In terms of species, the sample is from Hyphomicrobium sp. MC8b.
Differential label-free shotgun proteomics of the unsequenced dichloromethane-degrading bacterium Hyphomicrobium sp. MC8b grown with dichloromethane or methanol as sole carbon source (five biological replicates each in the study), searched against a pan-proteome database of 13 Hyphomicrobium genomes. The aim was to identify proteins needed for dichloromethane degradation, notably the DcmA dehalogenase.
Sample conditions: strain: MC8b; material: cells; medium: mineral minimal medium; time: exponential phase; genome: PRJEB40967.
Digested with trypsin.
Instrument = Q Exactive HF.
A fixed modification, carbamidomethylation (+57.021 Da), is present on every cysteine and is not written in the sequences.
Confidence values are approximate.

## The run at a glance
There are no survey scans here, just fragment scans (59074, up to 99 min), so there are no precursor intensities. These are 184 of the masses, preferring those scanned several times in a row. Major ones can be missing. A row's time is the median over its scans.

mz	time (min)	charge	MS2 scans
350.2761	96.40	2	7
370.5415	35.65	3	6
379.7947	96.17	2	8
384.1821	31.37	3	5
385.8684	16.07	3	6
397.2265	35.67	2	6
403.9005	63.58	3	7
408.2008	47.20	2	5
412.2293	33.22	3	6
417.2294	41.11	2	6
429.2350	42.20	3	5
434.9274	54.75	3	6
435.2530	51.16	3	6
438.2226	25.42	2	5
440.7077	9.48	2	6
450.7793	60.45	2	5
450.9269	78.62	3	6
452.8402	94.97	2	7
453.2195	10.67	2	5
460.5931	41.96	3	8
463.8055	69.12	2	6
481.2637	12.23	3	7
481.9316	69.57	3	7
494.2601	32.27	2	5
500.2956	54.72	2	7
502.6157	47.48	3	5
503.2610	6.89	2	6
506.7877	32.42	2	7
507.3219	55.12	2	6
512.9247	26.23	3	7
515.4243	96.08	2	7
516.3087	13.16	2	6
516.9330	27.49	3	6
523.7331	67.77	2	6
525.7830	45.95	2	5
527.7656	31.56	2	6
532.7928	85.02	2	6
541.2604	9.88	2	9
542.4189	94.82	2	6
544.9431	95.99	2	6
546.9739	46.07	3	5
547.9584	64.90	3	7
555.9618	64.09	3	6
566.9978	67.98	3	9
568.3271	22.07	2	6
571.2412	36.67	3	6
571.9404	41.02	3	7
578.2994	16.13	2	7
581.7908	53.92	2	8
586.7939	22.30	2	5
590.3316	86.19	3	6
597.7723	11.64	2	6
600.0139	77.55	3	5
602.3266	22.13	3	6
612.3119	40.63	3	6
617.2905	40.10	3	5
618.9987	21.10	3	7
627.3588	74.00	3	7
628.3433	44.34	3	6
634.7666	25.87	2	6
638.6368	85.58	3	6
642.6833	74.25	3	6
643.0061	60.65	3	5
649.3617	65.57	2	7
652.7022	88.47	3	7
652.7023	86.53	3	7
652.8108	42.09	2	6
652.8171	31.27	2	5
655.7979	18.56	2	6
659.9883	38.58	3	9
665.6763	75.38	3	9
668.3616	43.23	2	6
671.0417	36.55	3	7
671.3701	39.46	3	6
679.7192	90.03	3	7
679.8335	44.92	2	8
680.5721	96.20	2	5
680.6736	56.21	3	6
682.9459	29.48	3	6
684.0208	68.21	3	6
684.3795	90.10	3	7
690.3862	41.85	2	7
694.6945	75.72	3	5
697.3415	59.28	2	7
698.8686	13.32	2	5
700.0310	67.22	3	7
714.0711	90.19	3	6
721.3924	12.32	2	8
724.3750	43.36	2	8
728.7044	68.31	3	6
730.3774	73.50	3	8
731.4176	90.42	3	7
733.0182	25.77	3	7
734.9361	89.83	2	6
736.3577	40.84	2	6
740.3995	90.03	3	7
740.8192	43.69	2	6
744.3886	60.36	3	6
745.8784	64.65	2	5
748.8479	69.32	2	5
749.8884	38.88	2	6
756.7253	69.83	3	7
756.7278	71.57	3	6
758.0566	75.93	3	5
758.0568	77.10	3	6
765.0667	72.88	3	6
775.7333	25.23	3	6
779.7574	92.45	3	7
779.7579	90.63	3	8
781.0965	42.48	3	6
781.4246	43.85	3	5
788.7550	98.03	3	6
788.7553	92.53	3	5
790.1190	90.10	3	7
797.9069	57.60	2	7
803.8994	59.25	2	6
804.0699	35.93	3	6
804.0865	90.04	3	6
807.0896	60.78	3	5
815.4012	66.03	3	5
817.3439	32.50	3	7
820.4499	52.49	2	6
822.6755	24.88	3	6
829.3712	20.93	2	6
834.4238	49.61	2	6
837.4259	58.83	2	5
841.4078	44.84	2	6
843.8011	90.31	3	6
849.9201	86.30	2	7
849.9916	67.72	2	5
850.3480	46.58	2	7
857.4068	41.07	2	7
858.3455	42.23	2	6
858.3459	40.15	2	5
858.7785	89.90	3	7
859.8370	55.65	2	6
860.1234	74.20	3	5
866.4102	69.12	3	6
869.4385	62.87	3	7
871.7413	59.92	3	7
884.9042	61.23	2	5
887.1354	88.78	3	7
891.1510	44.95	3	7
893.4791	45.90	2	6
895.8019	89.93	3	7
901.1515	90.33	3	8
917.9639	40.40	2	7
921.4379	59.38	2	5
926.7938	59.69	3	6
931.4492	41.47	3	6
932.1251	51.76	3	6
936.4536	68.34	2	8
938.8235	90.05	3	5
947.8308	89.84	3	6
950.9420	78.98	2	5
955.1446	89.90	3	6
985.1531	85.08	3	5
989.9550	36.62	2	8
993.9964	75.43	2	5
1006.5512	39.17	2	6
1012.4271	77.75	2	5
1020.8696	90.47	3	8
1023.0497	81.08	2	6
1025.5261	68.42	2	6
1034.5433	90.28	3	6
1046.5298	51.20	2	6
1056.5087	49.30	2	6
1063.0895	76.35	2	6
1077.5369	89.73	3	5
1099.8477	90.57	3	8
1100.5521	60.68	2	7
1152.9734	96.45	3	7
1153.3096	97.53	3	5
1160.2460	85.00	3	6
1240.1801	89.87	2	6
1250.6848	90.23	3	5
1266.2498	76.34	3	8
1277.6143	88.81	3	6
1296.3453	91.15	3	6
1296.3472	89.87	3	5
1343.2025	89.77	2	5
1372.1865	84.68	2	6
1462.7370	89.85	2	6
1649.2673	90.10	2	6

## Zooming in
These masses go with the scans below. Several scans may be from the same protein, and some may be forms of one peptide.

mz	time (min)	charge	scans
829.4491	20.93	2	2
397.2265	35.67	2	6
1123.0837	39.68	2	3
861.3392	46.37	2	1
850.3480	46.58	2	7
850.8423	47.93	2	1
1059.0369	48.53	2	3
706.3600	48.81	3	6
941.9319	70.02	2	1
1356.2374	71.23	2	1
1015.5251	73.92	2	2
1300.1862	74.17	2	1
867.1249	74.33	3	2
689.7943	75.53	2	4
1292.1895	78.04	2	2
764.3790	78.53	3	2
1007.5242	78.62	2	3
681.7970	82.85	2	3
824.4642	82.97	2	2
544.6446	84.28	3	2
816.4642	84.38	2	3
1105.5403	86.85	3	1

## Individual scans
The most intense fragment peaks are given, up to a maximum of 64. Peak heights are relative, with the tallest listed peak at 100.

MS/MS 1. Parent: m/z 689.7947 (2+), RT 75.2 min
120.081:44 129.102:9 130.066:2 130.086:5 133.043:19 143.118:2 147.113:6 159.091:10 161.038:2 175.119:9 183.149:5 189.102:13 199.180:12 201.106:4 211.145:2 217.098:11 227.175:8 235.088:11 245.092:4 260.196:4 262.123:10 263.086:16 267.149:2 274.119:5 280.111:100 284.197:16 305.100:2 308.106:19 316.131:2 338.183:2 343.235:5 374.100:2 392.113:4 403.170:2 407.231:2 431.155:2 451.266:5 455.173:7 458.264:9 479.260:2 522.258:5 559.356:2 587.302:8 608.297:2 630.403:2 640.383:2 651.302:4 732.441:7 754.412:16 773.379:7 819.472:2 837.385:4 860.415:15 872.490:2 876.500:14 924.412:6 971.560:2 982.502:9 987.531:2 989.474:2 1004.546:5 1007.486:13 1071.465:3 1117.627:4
Peak labels: {"y1": 147.113, "y2": 260.196, "y3": 407.231, "y4": 522.258, "y5": 651.302, "y6": 837.385, "y7": 924.412, "b2": 308.106, "b3": 455.173, "y1-H2O": 129.102, "y1-NH3": 130.086, "y3-CH4SO": 343.235, "y5-CH4SO": 587.302, "y6-CH4SO": 773.379, "y7-CH4SO": 860.415, "y8-CH4SO": 1007.486, "a1": 133.043, "a2": 280.111, "SW internal": 274.119, "WE internal": 316.131, "EDM(ox)-H2O internal": 374.100, "EDM(ox) internal": 392.113, "WED internal": 431.155, "imm(F)": 120.081, "imm(W)": 159.091}
Matches:
1. CFFSWEDM(ox)IK, probability 99%
Source protein: Serine--glyoxylate aminotransferase (SAMN04488557_3114, A0A1I7NRR5, Hyphomicrobium facile)
Probable second peptide in the scan: FNLQGSPLALYR (2+), giving y1 175.119, y2 338.183, y3 451.266, y6 732.441, y7 819.472, y9 1004.546

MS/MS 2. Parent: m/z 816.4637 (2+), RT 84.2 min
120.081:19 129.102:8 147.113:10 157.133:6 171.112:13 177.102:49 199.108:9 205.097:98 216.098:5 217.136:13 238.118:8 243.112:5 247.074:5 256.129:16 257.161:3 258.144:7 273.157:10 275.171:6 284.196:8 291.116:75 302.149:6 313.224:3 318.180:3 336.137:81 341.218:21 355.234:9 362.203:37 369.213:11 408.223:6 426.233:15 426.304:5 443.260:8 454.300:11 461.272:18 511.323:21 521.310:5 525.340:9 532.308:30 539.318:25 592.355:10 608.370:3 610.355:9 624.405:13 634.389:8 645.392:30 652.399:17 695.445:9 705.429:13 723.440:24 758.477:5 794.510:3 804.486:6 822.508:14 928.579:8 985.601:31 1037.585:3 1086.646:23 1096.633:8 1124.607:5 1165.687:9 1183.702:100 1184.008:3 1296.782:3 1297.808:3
Peak labels: {"y1": 147.113, "y2": 275.171, "y3": 362.203, "y4": 461.272, "y5": 532.308, "y6": 645.392, "y7": 758.477, "y9": 928.579, "y10": 985.601, "y11": 1086.646, "y12": 1183.702, "y12++": 592.355, "y13": 1296.782, "b2": 205.097, "b3": 336.137, "y1-H2O": 129.102, "y2-H2O": 257.161, "y2-NH3": 258.144, "y4-H2O": 443.260, "y12-H2O": 1165.687, "a2": 177.102, "GL internal": 171.112, "PT internal": 199.108, "SQ internal": 216.098, "PTG-H2O internal": 238.118, "PTG internal": 256.129, "LGI internal": 284.196, "GLGI internal": 341.218, "GILA internal": 355.234, "LPTG internal": 369.213, "PTGLG internal": 426.233, "PTGLGI internal": 539.318, "imm(F)": 120.081}
Matches:
1. GFMLPTGLGILAVSQK, probability 99%
Source protein: Serine--glyoxylate aminotransferase (SAMN04488557_3114, A0A1I7NRR5, Hyphomicrobium facile)

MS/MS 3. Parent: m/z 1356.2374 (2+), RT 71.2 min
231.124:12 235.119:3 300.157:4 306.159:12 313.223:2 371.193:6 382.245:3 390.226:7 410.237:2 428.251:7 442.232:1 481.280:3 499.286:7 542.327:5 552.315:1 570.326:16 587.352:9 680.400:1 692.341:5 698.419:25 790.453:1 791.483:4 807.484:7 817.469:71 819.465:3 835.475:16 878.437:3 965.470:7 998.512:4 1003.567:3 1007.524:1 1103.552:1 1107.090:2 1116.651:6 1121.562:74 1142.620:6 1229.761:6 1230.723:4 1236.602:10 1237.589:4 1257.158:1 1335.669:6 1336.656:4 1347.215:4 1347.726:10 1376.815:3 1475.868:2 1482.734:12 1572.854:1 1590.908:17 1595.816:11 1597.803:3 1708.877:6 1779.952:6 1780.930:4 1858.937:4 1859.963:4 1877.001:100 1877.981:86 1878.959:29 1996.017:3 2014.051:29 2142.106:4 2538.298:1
Peak labels: no assignments
Matches: no peptide assigned

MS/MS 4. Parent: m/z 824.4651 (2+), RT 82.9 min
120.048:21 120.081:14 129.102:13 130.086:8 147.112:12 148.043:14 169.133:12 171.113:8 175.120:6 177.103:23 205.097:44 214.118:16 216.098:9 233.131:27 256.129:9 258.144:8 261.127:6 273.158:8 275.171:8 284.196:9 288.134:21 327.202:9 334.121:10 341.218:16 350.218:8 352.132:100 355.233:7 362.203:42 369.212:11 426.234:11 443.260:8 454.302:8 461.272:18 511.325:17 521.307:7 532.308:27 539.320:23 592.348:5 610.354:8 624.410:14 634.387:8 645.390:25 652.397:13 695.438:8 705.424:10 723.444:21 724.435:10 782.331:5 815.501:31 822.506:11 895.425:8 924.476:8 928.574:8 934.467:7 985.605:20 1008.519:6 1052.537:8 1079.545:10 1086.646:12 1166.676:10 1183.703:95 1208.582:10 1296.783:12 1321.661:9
Relative to scan 2, this peptide measures about 16.00 Da heavier. Shared peaks include scan 2's y4, y5, y6, y9, y10, y11, y12 and y13. Moved by the same mass: scan 2's b3 to 352.132.
Peak labels: {"y1": 147.112, "y2": 275.171, "y3": 362.203, "y4": 461.272, "y5": 532.308, "y6": 645.390, "y8": 815.501, "y9": 928.574, "y10": 985.605, "y11": 1086.646, "y12": 1183.703, "y13": 1296.783, "b2": 205.097, "b3": 352.132, "y1-H2O": 129.102, "y1-NH3": 130.086, "y2-NH3": 258.144, "y4-H2O": 443.260, "y12-NH3": 1166.676, "b3-CH4SO": 288.134, "b3-H2O": 334.121, "a2": 177.103, "GL internal": 171.113, "SQ internal": 216.098, "M(ox)L-CO internal": 233.131, "PTG internal": 256.129, "M(ox)L internal": 261.127, "LGI internal": 284.196, "GLGI internal": 341.218, "GILA internal": 355.233, "LPTG internal": 369.212, "PTGLG internal": 426.234, "PTGLGI internal": 539.320, "imm(F)": 120.081}
Matches:
1. GFM(ox)LPTGLGILAVSQK, probability 99%
Source protein: Serine--glyoxylate aminotransferase (SAMN04488557_3114, A0A1I7NRR5, Hyphomicrobium facile)

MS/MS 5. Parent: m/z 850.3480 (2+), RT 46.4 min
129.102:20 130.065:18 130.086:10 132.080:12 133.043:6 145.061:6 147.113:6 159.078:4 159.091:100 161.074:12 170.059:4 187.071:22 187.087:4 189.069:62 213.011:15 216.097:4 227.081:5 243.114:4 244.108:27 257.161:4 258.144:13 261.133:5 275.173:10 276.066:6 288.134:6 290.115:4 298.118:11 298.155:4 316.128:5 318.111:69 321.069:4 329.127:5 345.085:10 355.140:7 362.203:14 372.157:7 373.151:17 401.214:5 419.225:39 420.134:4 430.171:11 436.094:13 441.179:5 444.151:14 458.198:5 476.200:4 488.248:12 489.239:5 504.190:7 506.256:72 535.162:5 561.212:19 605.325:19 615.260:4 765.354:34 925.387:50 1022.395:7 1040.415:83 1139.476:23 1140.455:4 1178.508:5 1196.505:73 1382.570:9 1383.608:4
Peak labels: {"y1": 147.113, "y2": 275.173, "y3": 362.203, "y4": 419.225, "y5": 506.256, "y6": 605.325, "y7": 765.354, "y8": 925.387, "y9": 1040.415, "y10": 1139.476, "y11": 1196.505, "y12": 1382.570, "b2": 189.069, "b3": 318.111, "b4": 504.190, "b5": 561.212, "y1-H2O": 129.102, "y1-NH3": 130.086, "y2-H2O": 257.161, "y2-NH3": 258.144, "y4-H2O": 401.214, "y5-H2O": 488.248, "y9-H2O": 1022.395, "a2": 161.074, "a3": 290.115, "a4": 476.200, "SG internal": 145.061, "GE-CO internal": 159.078, "GE internal": 187.071, "SQ internal": 216.097, "WG internal": 244.108, "DC internal": 276.066, "EW-CO internal": 288.134, "EW-H2O internal": 298.118, "EW internal": 316.128, "CC internal": 321.069, "GEW-H2O internal": 355.140, "GEW internal": 373.151, "CCV internal": 420.134, "GEWG internal": 430.171, "DCC internal": 436.094, "VDCC internal": 535.162, "imm(C(cam))": 133.043, "imm(W)": 159.091}
Matches:
1. MGEWGVDCCVSGSQK, probability 99%
Source protein: Serine--glyoxylate aminotransferase (SAMN04488557_3114, A0A1I7NRR5, Hyphomicrobium facile)

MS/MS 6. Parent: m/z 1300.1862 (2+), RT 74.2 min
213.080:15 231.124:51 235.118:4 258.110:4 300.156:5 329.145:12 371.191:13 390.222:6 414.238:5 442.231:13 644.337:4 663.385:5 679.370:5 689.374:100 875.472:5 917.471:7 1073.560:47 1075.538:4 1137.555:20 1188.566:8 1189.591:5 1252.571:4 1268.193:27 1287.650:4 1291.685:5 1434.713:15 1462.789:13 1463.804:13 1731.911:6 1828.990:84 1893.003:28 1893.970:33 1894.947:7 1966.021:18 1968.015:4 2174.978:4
Peak labels: no assignments
Matches: no reliable match

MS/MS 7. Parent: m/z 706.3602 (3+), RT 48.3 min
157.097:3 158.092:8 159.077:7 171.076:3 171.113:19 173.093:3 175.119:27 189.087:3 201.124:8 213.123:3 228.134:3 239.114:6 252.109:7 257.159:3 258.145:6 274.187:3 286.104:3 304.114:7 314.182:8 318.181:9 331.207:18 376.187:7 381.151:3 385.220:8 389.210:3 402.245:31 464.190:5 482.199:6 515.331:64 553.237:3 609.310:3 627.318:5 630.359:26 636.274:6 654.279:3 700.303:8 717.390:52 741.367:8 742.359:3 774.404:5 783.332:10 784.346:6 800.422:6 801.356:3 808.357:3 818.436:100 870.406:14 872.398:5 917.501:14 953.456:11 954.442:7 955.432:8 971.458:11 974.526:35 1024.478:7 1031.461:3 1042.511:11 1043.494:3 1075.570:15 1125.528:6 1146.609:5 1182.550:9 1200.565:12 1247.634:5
Peak labels: no assignments
Matches: no confident match

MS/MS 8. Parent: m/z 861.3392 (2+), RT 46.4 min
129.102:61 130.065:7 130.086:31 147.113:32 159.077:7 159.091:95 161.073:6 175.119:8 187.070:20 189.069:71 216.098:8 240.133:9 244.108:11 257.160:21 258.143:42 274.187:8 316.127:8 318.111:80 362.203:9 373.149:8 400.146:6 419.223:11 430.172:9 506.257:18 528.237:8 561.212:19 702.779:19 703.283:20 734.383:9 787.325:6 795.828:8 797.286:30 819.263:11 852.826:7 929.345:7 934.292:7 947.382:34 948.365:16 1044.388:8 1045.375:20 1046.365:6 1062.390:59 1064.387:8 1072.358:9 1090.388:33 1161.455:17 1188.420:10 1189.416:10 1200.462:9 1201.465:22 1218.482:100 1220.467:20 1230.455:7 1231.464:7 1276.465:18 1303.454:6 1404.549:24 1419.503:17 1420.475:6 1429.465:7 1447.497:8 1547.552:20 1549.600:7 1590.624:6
Relative to scan 5, this peptide measures about 21.98 Da heavier. The peaks in common include scan 5's b2, b3, b5, y1, y3, y4 and y5. Shifted by that mass: that scan's y9 to 1062.390, y10 to 1161.455, y11 to 1218.482, y12 to 1404.549.
Peak labels: {"y1": 147.113, "y3": 362.203, "y4": 419.223, "y5": 506.257, "y9": 1062.390, "y10": 1161.455, "y11": 1218.482, "y12": 1404.549, "y12++": 702.779, "y14": 1590.624, "b2": 189.069, "b3": 318.111, "b5": 561.212, "b7": 797.286, "b11": 1303.454, "b13": 1447.497, "y1-H2O": 129.102, "y1-NH3": 130.086, "y2-H2O": 257.160, "y2-NH3": 258.143, "y9-H2O": 1044.388, "y9-NH3": 1045.375, "y11-H2O": 1200.462, "y11-NH3": 1201.465, "a2": 161.073, "a13": 1419.503, "prec-NH3++": 852.826, "GE-CO internal": 159.077, "GE internal": 187.070, "SQ internal": 216.098, "WG internal": 244.108, "EW internal": 316.127, "GEW internal": 373.149, "GEWG internal": 430.172, "imm(W)": 159.091, "y12++ isotope": 703.283}
Matches:
1. MGEWGVDCCVSGSQK + a sodium ion in place of a proton (+21.982 Da) (site open), probability 90%
Source protein: Serine--glyoxylate aminotransferase (SAMN04488557_3114, A0A1I7NRR5, Hyphomicrobium facile)

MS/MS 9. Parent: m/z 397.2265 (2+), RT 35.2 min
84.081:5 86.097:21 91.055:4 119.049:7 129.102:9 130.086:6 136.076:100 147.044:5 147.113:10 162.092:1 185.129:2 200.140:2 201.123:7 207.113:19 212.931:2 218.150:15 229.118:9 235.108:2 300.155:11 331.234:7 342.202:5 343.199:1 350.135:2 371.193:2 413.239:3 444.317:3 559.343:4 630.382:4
Peak labels: {"y1": 147.113, "y2": 218.150, "y3": 331.234, "y4": 444.317, "y5": 559.343, "y6": 630.382, "b2": 235.108, "b3": 350.135, "y1-H2O": 129.102, "y1-NH3": 130.086, "y2-H2O": 200.140, "y2-NH3": 201.123, "a2": 207.113, "LA internal": 185.129, "DI internal": 229.118, "ADI internal": 300.155, "DIL internal": 342.202, "ADIL internal": 413.239, "imm(K-NH3)": 84.081, "imm(L/I)": 86.097, "imm(Y)": 136.076}
Matches:
1. YADILAK, probability 99%
Source protein: Serine--glyoxylate aminotransferase (SAMN04488557_3114, A0A1I7NRR5, Hyphomicrobium facile)

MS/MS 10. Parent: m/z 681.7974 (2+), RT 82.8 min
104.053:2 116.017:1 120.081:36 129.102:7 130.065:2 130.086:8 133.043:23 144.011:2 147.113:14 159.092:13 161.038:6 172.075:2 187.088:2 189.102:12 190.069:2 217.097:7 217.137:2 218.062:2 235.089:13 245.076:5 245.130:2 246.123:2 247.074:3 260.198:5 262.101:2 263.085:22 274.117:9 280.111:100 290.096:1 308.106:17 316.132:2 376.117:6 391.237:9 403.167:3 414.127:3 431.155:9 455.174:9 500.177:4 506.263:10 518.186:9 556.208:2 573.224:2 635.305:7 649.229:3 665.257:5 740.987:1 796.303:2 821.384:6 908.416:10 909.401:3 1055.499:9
Against scan 1, the neutral mass is about 15.99 Da lighter. Recurring here: scan 1's b2, b3, y1 and y2. Moved by the same mass: that scan's y3 to 391.237, y4 to 506.263, y5 to 635.305, y6 to 821.384, y7 to 908.416.
Peak labels: {"y1": 147.113, "y2": 260.198, "y3": 391.237, "y4": 506.263, "y5": 635.305, "y6": 821.384, "y7": 908.416, "b2": 308.106, "b3": 455.174, "y1-H2O": 129.102, "y1-NH3": 130.086, "b2-H2O": 290.096, "a1": 133.043, "a2": 280.111, "MI-CO internal": 217.137, "ED internal": 245.076, "MI internal": 245.130, "SW-CO internal": 246.123, "DM internal": 247.074, "SW internal": 274.117, "EDM internal": 376.117, "WED internal": 431.155, "SWED internal": 518.186, "imm(M)": 104.053, "imm(F)": 120.081, "imm(W)": 159.092}
Matches:
1. CFFSWEDMIK, probability 99%
Source protein: Serine--glyoxylate aminotransferase (SAMN04488557_3114, A0A1I7NRR5, Hyphomicrobium facile)

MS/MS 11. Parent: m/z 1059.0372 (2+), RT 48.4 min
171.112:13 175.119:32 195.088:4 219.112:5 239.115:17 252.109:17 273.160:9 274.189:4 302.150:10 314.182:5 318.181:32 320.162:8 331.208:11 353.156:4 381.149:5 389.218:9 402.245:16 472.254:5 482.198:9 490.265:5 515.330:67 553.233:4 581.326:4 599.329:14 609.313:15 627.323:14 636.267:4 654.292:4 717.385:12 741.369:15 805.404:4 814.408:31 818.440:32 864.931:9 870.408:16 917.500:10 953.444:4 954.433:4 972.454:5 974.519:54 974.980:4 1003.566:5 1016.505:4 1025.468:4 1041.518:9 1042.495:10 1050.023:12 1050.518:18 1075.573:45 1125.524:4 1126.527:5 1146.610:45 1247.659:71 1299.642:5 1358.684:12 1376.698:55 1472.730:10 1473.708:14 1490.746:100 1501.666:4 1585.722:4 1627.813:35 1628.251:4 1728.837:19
Peak labels: no assignments
Matches: no peptide assigned

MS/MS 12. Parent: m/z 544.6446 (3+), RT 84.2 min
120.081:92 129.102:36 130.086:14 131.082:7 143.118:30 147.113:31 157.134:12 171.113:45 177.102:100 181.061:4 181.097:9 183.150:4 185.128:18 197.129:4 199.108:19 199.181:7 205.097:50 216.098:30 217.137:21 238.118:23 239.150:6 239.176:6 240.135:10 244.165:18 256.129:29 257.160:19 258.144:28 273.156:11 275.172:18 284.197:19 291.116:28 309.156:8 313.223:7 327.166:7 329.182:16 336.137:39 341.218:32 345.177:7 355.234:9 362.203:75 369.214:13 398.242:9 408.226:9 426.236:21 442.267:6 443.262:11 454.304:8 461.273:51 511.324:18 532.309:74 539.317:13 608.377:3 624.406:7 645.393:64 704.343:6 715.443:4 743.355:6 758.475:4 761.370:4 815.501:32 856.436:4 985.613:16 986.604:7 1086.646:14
Same neutral mass as scan 2, in a different charge state and at about the same time. Recurring here: scan 2's y2, y3, y4, y5, y6, y7, y10 and y11.
Peak labels: {"y1": 147.113, "y2": 275.172, "y3": 362.203, "y4": 461.273, "y5": 532.309, "y6": 645.393, "y7": 758.475, "y8": 815.501, "y10": 985.613, "y11": 1086.646, "b2": 205.097, "b3": 336.137, "b7": 704.343, "y1-H2O": 129.102, "y1-NH3": 130.086, "y2-H2O": 257.160, "y2-NH3": 258.144, "y3-NH3": 345.177, "y4-H2O": 443.262, "b9-H2O": 856.436, "a2": 177.102, "GL-CO internal": 143.118, "LA-CO internal": 157.134, "GL internal": 171.113, "PT-H2O internal": 181.097, "LA internal": 185.128, "PT internal": 199.108, "SQ internal": 216.098, "PTG-H2O internal": 238.118, "PTG internal": 256.129, "LGI internal": 284.197, "TGLG internal": 329.182, "GLGI internal": 341.218, "GILA internal": 355.234, "LPTG internal": 369.214, "PTGLG internal": 426.236, "PTGLGI internal": 539.317, "imm(F)": 120.081}
Matches:
1. GFMLPTGLGILAVSQK, probability 99%
Source protein: Serine--glyoxylate aminotransferase (SAMN04488557_3114, A0A1I7NRR5, Hyphomicrobium facile)

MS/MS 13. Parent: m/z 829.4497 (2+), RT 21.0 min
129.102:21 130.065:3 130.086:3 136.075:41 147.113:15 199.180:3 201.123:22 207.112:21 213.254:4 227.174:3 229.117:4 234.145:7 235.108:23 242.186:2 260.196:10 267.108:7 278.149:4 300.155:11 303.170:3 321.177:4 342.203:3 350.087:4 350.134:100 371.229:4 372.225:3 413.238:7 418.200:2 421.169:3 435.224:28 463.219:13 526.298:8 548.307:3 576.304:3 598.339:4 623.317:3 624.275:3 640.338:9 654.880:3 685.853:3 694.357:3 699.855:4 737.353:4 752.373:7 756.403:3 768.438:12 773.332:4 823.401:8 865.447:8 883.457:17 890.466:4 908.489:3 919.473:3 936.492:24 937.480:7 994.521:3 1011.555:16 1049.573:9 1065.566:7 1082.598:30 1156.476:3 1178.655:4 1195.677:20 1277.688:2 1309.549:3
Compared with scan 9, the neutral mass is about 864.45 Da heavier. The peaks in common include that scan's b2, b3 and y1. Moved by the same mass: that scan's y2 to 1082.598 (y9 here), y3 to 1195.677 (y10 here).
Peak labels: {"y1": 147.113, "y2": 260.196, "y4": 526.298, "y5": 640.338, "y6": 768.438, "y7": 883.457, "y8": 1011.555, "y9": 1082.598, "y10": 1195.677, "y10++": 598.339, "y11++": 654.880, "b2": 235.108, "b3": 350.134, "b4": 463.219, "b5": 576.304, "b8": 890.466, "b12++": 699.855, "b13++": 756.403, "y1-H2O": 129.102, "y1-NH3": 130.086, "y2-H2O": 242.186, "y3-H2O": 371.229, "y5-NH3": 623.317, "y7-H2O": 865.447, "y8-NH3": 994.521, "y9-NH3": 1065.566, "y10-NH3": 1178.655, "a2": 207.112, "a4": 435.224, "a5": 548.307, "IL-CO internal": 199.180, "DI-CO internal": 201.123, "IL internal": 227.174, "DI internal": 229.117, "HE internal": 267.108, "ADI internal": 300.155, "DIL internal": 342.203, "KDK internal": 372.225, "ADIL internal": 413.238, "imm(Y)": 136.075}
Matches:
1. YADILAKDKNHEIK, probability 99%
Source protein: Serine--glyoxylate aminotransferase (SAMN04488557_3114, A0A1I7NRR5, Hyphomicrobium facile)

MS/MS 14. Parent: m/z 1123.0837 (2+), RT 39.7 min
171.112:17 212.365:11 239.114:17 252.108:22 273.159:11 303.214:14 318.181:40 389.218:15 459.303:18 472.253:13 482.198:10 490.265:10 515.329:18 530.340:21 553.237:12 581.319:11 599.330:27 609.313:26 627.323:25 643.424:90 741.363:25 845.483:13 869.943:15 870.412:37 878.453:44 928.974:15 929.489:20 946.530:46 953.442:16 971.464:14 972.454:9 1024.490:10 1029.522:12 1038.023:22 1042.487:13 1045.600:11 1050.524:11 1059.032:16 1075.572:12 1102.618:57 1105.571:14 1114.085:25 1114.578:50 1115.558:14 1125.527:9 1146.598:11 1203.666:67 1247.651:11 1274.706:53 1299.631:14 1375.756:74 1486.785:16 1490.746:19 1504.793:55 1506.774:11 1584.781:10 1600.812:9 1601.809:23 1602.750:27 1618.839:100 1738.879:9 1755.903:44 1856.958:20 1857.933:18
Peak labels: no assignments
Matches: no reliable match

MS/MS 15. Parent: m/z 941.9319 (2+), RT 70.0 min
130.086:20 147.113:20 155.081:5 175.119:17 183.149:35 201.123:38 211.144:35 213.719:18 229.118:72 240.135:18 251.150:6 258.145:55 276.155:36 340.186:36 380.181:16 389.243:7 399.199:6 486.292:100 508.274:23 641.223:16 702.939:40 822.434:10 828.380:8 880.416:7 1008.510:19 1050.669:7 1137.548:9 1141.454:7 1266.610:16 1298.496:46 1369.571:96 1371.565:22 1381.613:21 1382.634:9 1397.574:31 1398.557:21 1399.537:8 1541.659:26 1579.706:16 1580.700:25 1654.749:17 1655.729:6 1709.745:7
Peak labels: no assignments
Matches: no reliable match

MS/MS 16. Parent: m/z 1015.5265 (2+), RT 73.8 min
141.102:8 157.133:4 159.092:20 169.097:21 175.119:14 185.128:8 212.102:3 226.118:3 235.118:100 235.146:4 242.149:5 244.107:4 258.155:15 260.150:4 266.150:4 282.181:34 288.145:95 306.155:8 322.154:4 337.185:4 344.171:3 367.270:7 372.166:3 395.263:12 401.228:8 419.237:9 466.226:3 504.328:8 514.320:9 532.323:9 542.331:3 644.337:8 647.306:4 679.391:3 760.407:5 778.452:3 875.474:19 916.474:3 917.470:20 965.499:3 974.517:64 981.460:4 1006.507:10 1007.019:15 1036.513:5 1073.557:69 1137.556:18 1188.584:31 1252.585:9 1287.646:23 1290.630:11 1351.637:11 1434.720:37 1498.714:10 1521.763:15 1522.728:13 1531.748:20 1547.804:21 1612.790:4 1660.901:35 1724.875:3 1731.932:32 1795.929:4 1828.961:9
Peak labels: no assignments
Matches: unassigned

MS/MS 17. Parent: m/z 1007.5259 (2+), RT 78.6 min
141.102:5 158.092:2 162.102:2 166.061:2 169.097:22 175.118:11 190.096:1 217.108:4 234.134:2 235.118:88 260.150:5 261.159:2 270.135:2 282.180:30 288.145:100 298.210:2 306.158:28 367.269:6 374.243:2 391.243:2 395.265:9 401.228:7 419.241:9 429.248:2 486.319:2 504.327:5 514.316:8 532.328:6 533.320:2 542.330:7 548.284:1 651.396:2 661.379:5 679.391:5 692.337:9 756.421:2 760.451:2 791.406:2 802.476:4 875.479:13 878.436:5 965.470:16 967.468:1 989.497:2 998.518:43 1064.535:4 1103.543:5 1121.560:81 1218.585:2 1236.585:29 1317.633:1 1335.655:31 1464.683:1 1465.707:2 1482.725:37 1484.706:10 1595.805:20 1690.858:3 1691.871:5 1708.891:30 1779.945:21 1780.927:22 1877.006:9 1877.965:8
Peak labels: no assignments
Matches: unassigned

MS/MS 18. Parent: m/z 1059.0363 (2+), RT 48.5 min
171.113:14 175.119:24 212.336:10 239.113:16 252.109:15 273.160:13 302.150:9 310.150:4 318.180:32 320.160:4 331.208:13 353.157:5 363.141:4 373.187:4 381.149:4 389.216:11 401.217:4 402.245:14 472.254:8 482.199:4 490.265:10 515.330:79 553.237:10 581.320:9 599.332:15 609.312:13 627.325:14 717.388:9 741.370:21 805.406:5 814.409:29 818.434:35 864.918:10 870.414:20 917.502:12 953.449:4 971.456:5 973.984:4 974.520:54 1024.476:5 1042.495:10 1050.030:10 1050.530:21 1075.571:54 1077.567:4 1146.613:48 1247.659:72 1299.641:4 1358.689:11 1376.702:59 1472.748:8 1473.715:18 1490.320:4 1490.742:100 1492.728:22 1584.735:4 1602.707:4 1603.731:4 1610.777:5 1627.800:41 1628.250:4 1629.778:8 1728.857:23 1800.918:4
Peak labels: no assignments
Matches: unidentified

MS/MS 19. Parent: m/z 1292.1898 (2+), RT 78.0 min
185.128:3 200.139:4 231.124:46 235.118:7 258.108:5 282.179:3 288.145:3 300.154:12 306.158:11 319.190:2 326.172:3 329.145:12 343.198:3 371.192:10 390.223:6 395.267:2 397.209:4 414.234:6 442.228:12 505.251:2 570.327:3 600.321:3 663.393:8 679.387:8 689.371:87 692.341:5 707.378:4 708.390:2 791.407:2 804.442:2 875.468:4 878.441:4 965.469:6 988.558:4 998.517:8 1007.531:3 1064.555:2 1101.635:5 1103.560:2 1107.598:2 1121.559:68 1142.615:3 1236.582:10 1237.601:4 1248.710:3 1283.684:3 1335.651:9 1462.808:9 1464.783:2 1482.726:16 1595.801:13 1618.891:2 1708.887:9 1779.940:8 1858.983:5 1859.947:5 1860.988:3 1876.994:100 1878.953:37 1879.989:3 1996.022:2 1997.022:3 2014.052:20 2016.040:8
Peak labels: no assignments
Matches: no reliable match

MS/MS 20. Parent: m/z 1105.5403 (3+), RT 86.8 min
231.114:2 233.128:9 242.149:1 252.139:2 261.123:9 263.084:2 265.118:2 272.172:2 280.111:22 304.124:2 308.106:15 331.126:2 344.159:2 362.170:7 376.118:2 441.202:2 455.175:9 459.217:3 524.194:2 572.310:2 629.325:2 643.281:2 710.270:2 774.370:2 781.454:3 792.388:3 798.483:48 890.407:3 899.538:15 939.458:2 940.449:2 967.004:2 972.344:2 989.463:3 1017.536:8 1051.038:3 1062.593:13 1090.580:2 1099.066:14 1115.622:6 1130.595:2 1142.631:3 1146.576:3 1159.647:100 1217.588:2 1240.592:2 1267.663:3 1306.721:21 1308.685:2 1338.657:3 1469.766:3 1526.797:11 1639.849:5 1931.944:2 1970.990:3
Peak labels: {"y7": 798.483, "y8": 899.538, "y9": 1062.593, "y10": 1159.647, "y11": 1306.721, "y12": 1469.766, "y13": 1526.797, "b2": 308.106, "b3": 455.175, "y7-NH3": 781.454, "y10-NH3": 1142.631, "b4-H2O": 524.194, "b5-H2O": 710.270, "a2": 280.111, "PY-CO internal": 233.128, "QL internal": 242.149, "PY internal": 261.123, "YT internal": 265.118, "TND internal": 331.126, "PYT-H2O internal": 344.159, "PYT internal": 362.170, "EDM internal": 376.118, "KTND internal": 459.217}
Matches:
1. CFFSWEDMIKTNDLGYFPYTPATQLIR via the M+1 peak, probability 65%
2. CFFSWEDMIKTN(deam)DLGYFPYTPATQLIR, probability 25%
The extra dalton could be deamidation or an isotope peak.
Source protein: Serine--glyoxylate aminotransferase (SAMN04488557_3114, A0A1I7NRR5, Hyphomicrobium facile)

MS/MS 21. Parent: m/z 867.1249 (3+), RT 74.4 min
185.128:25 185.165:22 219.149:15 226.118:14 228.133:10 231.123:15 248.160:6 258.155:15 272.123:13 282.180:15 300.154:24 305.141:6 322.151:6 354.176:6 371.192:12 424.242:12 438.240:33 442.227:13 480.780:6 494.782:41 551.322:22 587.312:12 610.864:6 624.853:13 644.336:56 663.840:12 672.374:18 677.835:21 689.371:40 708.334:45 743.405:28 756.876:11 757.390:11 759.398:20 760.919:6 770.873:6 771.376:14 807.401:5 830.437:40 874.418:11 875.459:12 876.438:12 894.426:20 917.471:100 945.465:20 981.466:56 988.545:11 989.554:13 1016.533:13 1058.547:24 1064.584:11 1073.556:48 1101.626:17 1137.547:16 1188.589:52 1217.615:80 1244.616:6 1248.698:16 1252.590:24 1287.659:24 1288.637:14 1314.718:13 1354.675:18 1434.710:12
Peak labels: no assignments
Matches: no peptide assigned

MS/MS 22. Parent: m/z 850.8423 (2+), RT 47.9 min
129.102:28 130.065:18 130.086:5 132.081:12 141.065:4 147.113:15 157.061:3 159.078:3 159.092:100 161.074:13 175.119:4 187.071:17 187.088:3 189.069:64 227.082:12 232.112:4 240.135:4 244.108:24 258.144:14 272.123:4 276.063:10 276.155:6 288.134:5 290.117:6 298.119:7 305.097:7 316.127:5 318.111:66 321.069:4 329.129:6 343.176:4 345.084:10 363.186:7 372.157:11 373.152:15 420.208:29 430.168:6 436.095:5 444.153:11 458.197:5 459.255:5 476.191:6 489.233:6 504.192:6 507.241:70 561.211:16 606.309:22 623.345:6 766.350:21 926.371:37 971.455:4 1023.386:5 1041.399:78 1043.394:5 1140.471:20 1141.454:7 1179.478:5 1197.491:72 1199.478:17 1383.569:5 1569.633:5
Compared with scan 5, this peptide measures about 0.99 Da heavier. Shared peaks include that scan's b2, b3, b4, b5 and y1. Shifted by that mass: that scan's y2 to 276.155, y3 to 363.186, y4 to 420.208, y5 to 507.241, y6 to 606.309.
Peak labels: {"y1": 147.113, "y2": 276.155, "y3": 363.186, "y4": 420.208, "y5": 507.241, "y6": 606.309, "y8": 926.371, "y9": 1041.399, "y10": 1140.471, "y11": 1197.491, "y12": 1383.569, "y14": 1569.633, "b2": 189.069, "b3": 318.111, "b4": 504.192, "b5": 561.211, "y1-H2O": 129.102, "y1-NH3": 130.086, "y2-H2O": 258.144, "y5-H2O": 489.233, "y9-H2O": 1023.386, "y11-H2O": 1179.478, "a2": 161.074, "a3": 290.117, "GE-CO internal": 159.078, "GE internal": 187.071, "WG internal": 244.108, "GVD internal": 272.123, "DC internal": 276.063, "EW-CO internal": 288.134, "EW-H2O internal": 298.119, "EW internal": 316.127, "CC internal": 321.069, "WGV internal": 343.176, "GEW internal": 373.152, "DCC internal": 436.095, "imm(W)": 159.092}
Matches:
1. MGEWGVDCCVSGSQ(deam)K, probability 99%
Source protein: Serine--glyoxylate aminotransferase (SAMN04488557_3114, A0A1I7NRR5, Hyphomicrobium facile)

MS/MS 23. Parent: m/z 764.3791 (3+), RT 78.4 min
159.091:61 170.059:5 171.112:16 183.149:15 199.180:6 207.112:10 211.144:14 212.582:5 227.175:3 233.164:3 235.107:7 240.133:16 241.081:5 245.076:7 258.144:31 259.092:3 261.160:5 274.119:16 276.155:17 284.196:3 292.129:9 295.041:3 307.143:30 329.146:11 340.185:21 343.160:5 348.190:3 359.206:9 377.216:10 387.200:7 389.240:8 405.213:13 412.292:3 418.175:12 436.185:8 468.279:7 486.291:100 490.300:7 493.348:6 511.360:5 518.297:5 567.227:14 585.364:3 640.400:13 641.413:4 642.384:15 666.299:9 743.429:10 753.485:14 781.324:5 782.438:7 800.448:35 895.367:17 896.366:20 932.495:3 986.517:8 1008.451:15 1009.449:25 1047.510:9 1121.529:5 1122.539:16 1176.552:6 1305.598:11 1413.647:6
Peak labels: {"y2": 276.155, "y3": 389.240, "y4": 486.291, "y5": 585.364, "y6": 642.384, "y7": 743.429, "y8": 800.448, "y9": 986.517, "y2-H2O": 258.144, "y4-H2O": 468.279, "y8-H2O": 782.438, "b4-NH3++": 207.112, "b7-H2O++": 377.216, "GL internal": 171.112, "PL-CO internal": 183.149, "PL internal": 211.144, "EE-H2O internal": 241.081, "DE internal": 245.076, "EE internal": 259.092, "LC internal": 274.119, "PLE internal": 340.185, "imm(W)": 159.091}
Matches:
1. MGLKVELCDEEWGTGVPLEK via the M+1 peak, probability 90%
Source protein: Serine--glyoxylate aminotransferase (SAMN04488557_3114, A0A1I7NRR5, Hyphomicrobium facile)

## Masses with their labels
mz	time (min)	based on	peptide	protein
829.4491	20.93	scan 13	YADILAKDKNHEIK	Serine--glyoxylate aminotransferase (A0A1I7NRR5)
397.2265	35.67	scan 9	YADILAK	Serine--glyoxylate aminotransferase (A0A1I7NRR5)
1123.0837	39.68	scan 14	unknown	-
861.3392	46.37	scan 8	MGEWGVDCCVSGSQK and a sodium ion in place of a proton (+21.982 Da), position not fixed by the fragments	Serine--glyoxylate aminotransferase (A0A1I7NRR5)
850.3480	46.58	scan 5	MGEWGVDCCVSGSQK	Serine--glyoxylate aminotransferase (A0A1I7NRR5)
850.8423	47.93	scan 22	MGEWGVDCCVSGSQ(deam)K	Serine--glyoxylate aminotransferase (A0A1I7NRR5)
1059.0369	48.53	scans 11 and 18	unknown	-
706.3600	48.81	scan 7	unknown	-
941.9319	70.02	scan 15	unknown	-
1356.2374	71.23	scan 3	unknown	-
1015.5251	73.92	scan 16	unknown	-
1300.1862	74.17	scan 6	unknown	-
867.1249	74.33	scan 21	unknown	-
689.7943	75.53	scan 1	CFFSWEDM(ox)IK	Serine--glyoxylate aminotransferase (A0A1I7NRR5)
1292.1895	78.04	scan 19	unknown	-
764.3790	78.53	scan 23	MGLKVELCDEEWGTGVPLEK via the M+1 peak	Serine--glyoxylate aminotransferase (A0A1I7NRR5)
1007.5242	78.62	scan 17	unknown	-
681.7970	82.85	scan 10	CFFSWEDMIK	Serine--glyoxylate aminotransferase (A0A1I7NRR5)
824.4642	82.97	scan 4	GFM(ox)LPTGLGILAVSQK	Serine--glyoxylate aminotransferase (A0A1I7NRR5)
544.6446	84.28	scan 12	GFMLPTGLGILAVSQK	Serine--glyoxylate aminotransferase (A0A1I7NRR5)
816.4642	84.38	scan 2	GFMLPTGLGILAVSQK	Serine--glyoxylate aminotransferase (A0A1I7NRR5)
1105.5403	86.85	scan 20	CFFSWEDMIKTNDLGYFPYTPATQLIR via the M+1 peak (uncertain)	Serine--glyoxylate aminotransferase (A0A1I7NRR5)

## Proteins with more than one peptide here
- Scans 1, 2, 4, 5, 8, 9, 10, 12, 13, 20, 22 and 23: 7 peptides of Serine--glyoxylate aminotransferase (SAMN04488557_3114, A0A1I7NRR5, Hyphomicrobium facile). These scans cover residues 101-134, 182-212 and 227-253 of its 405 residues.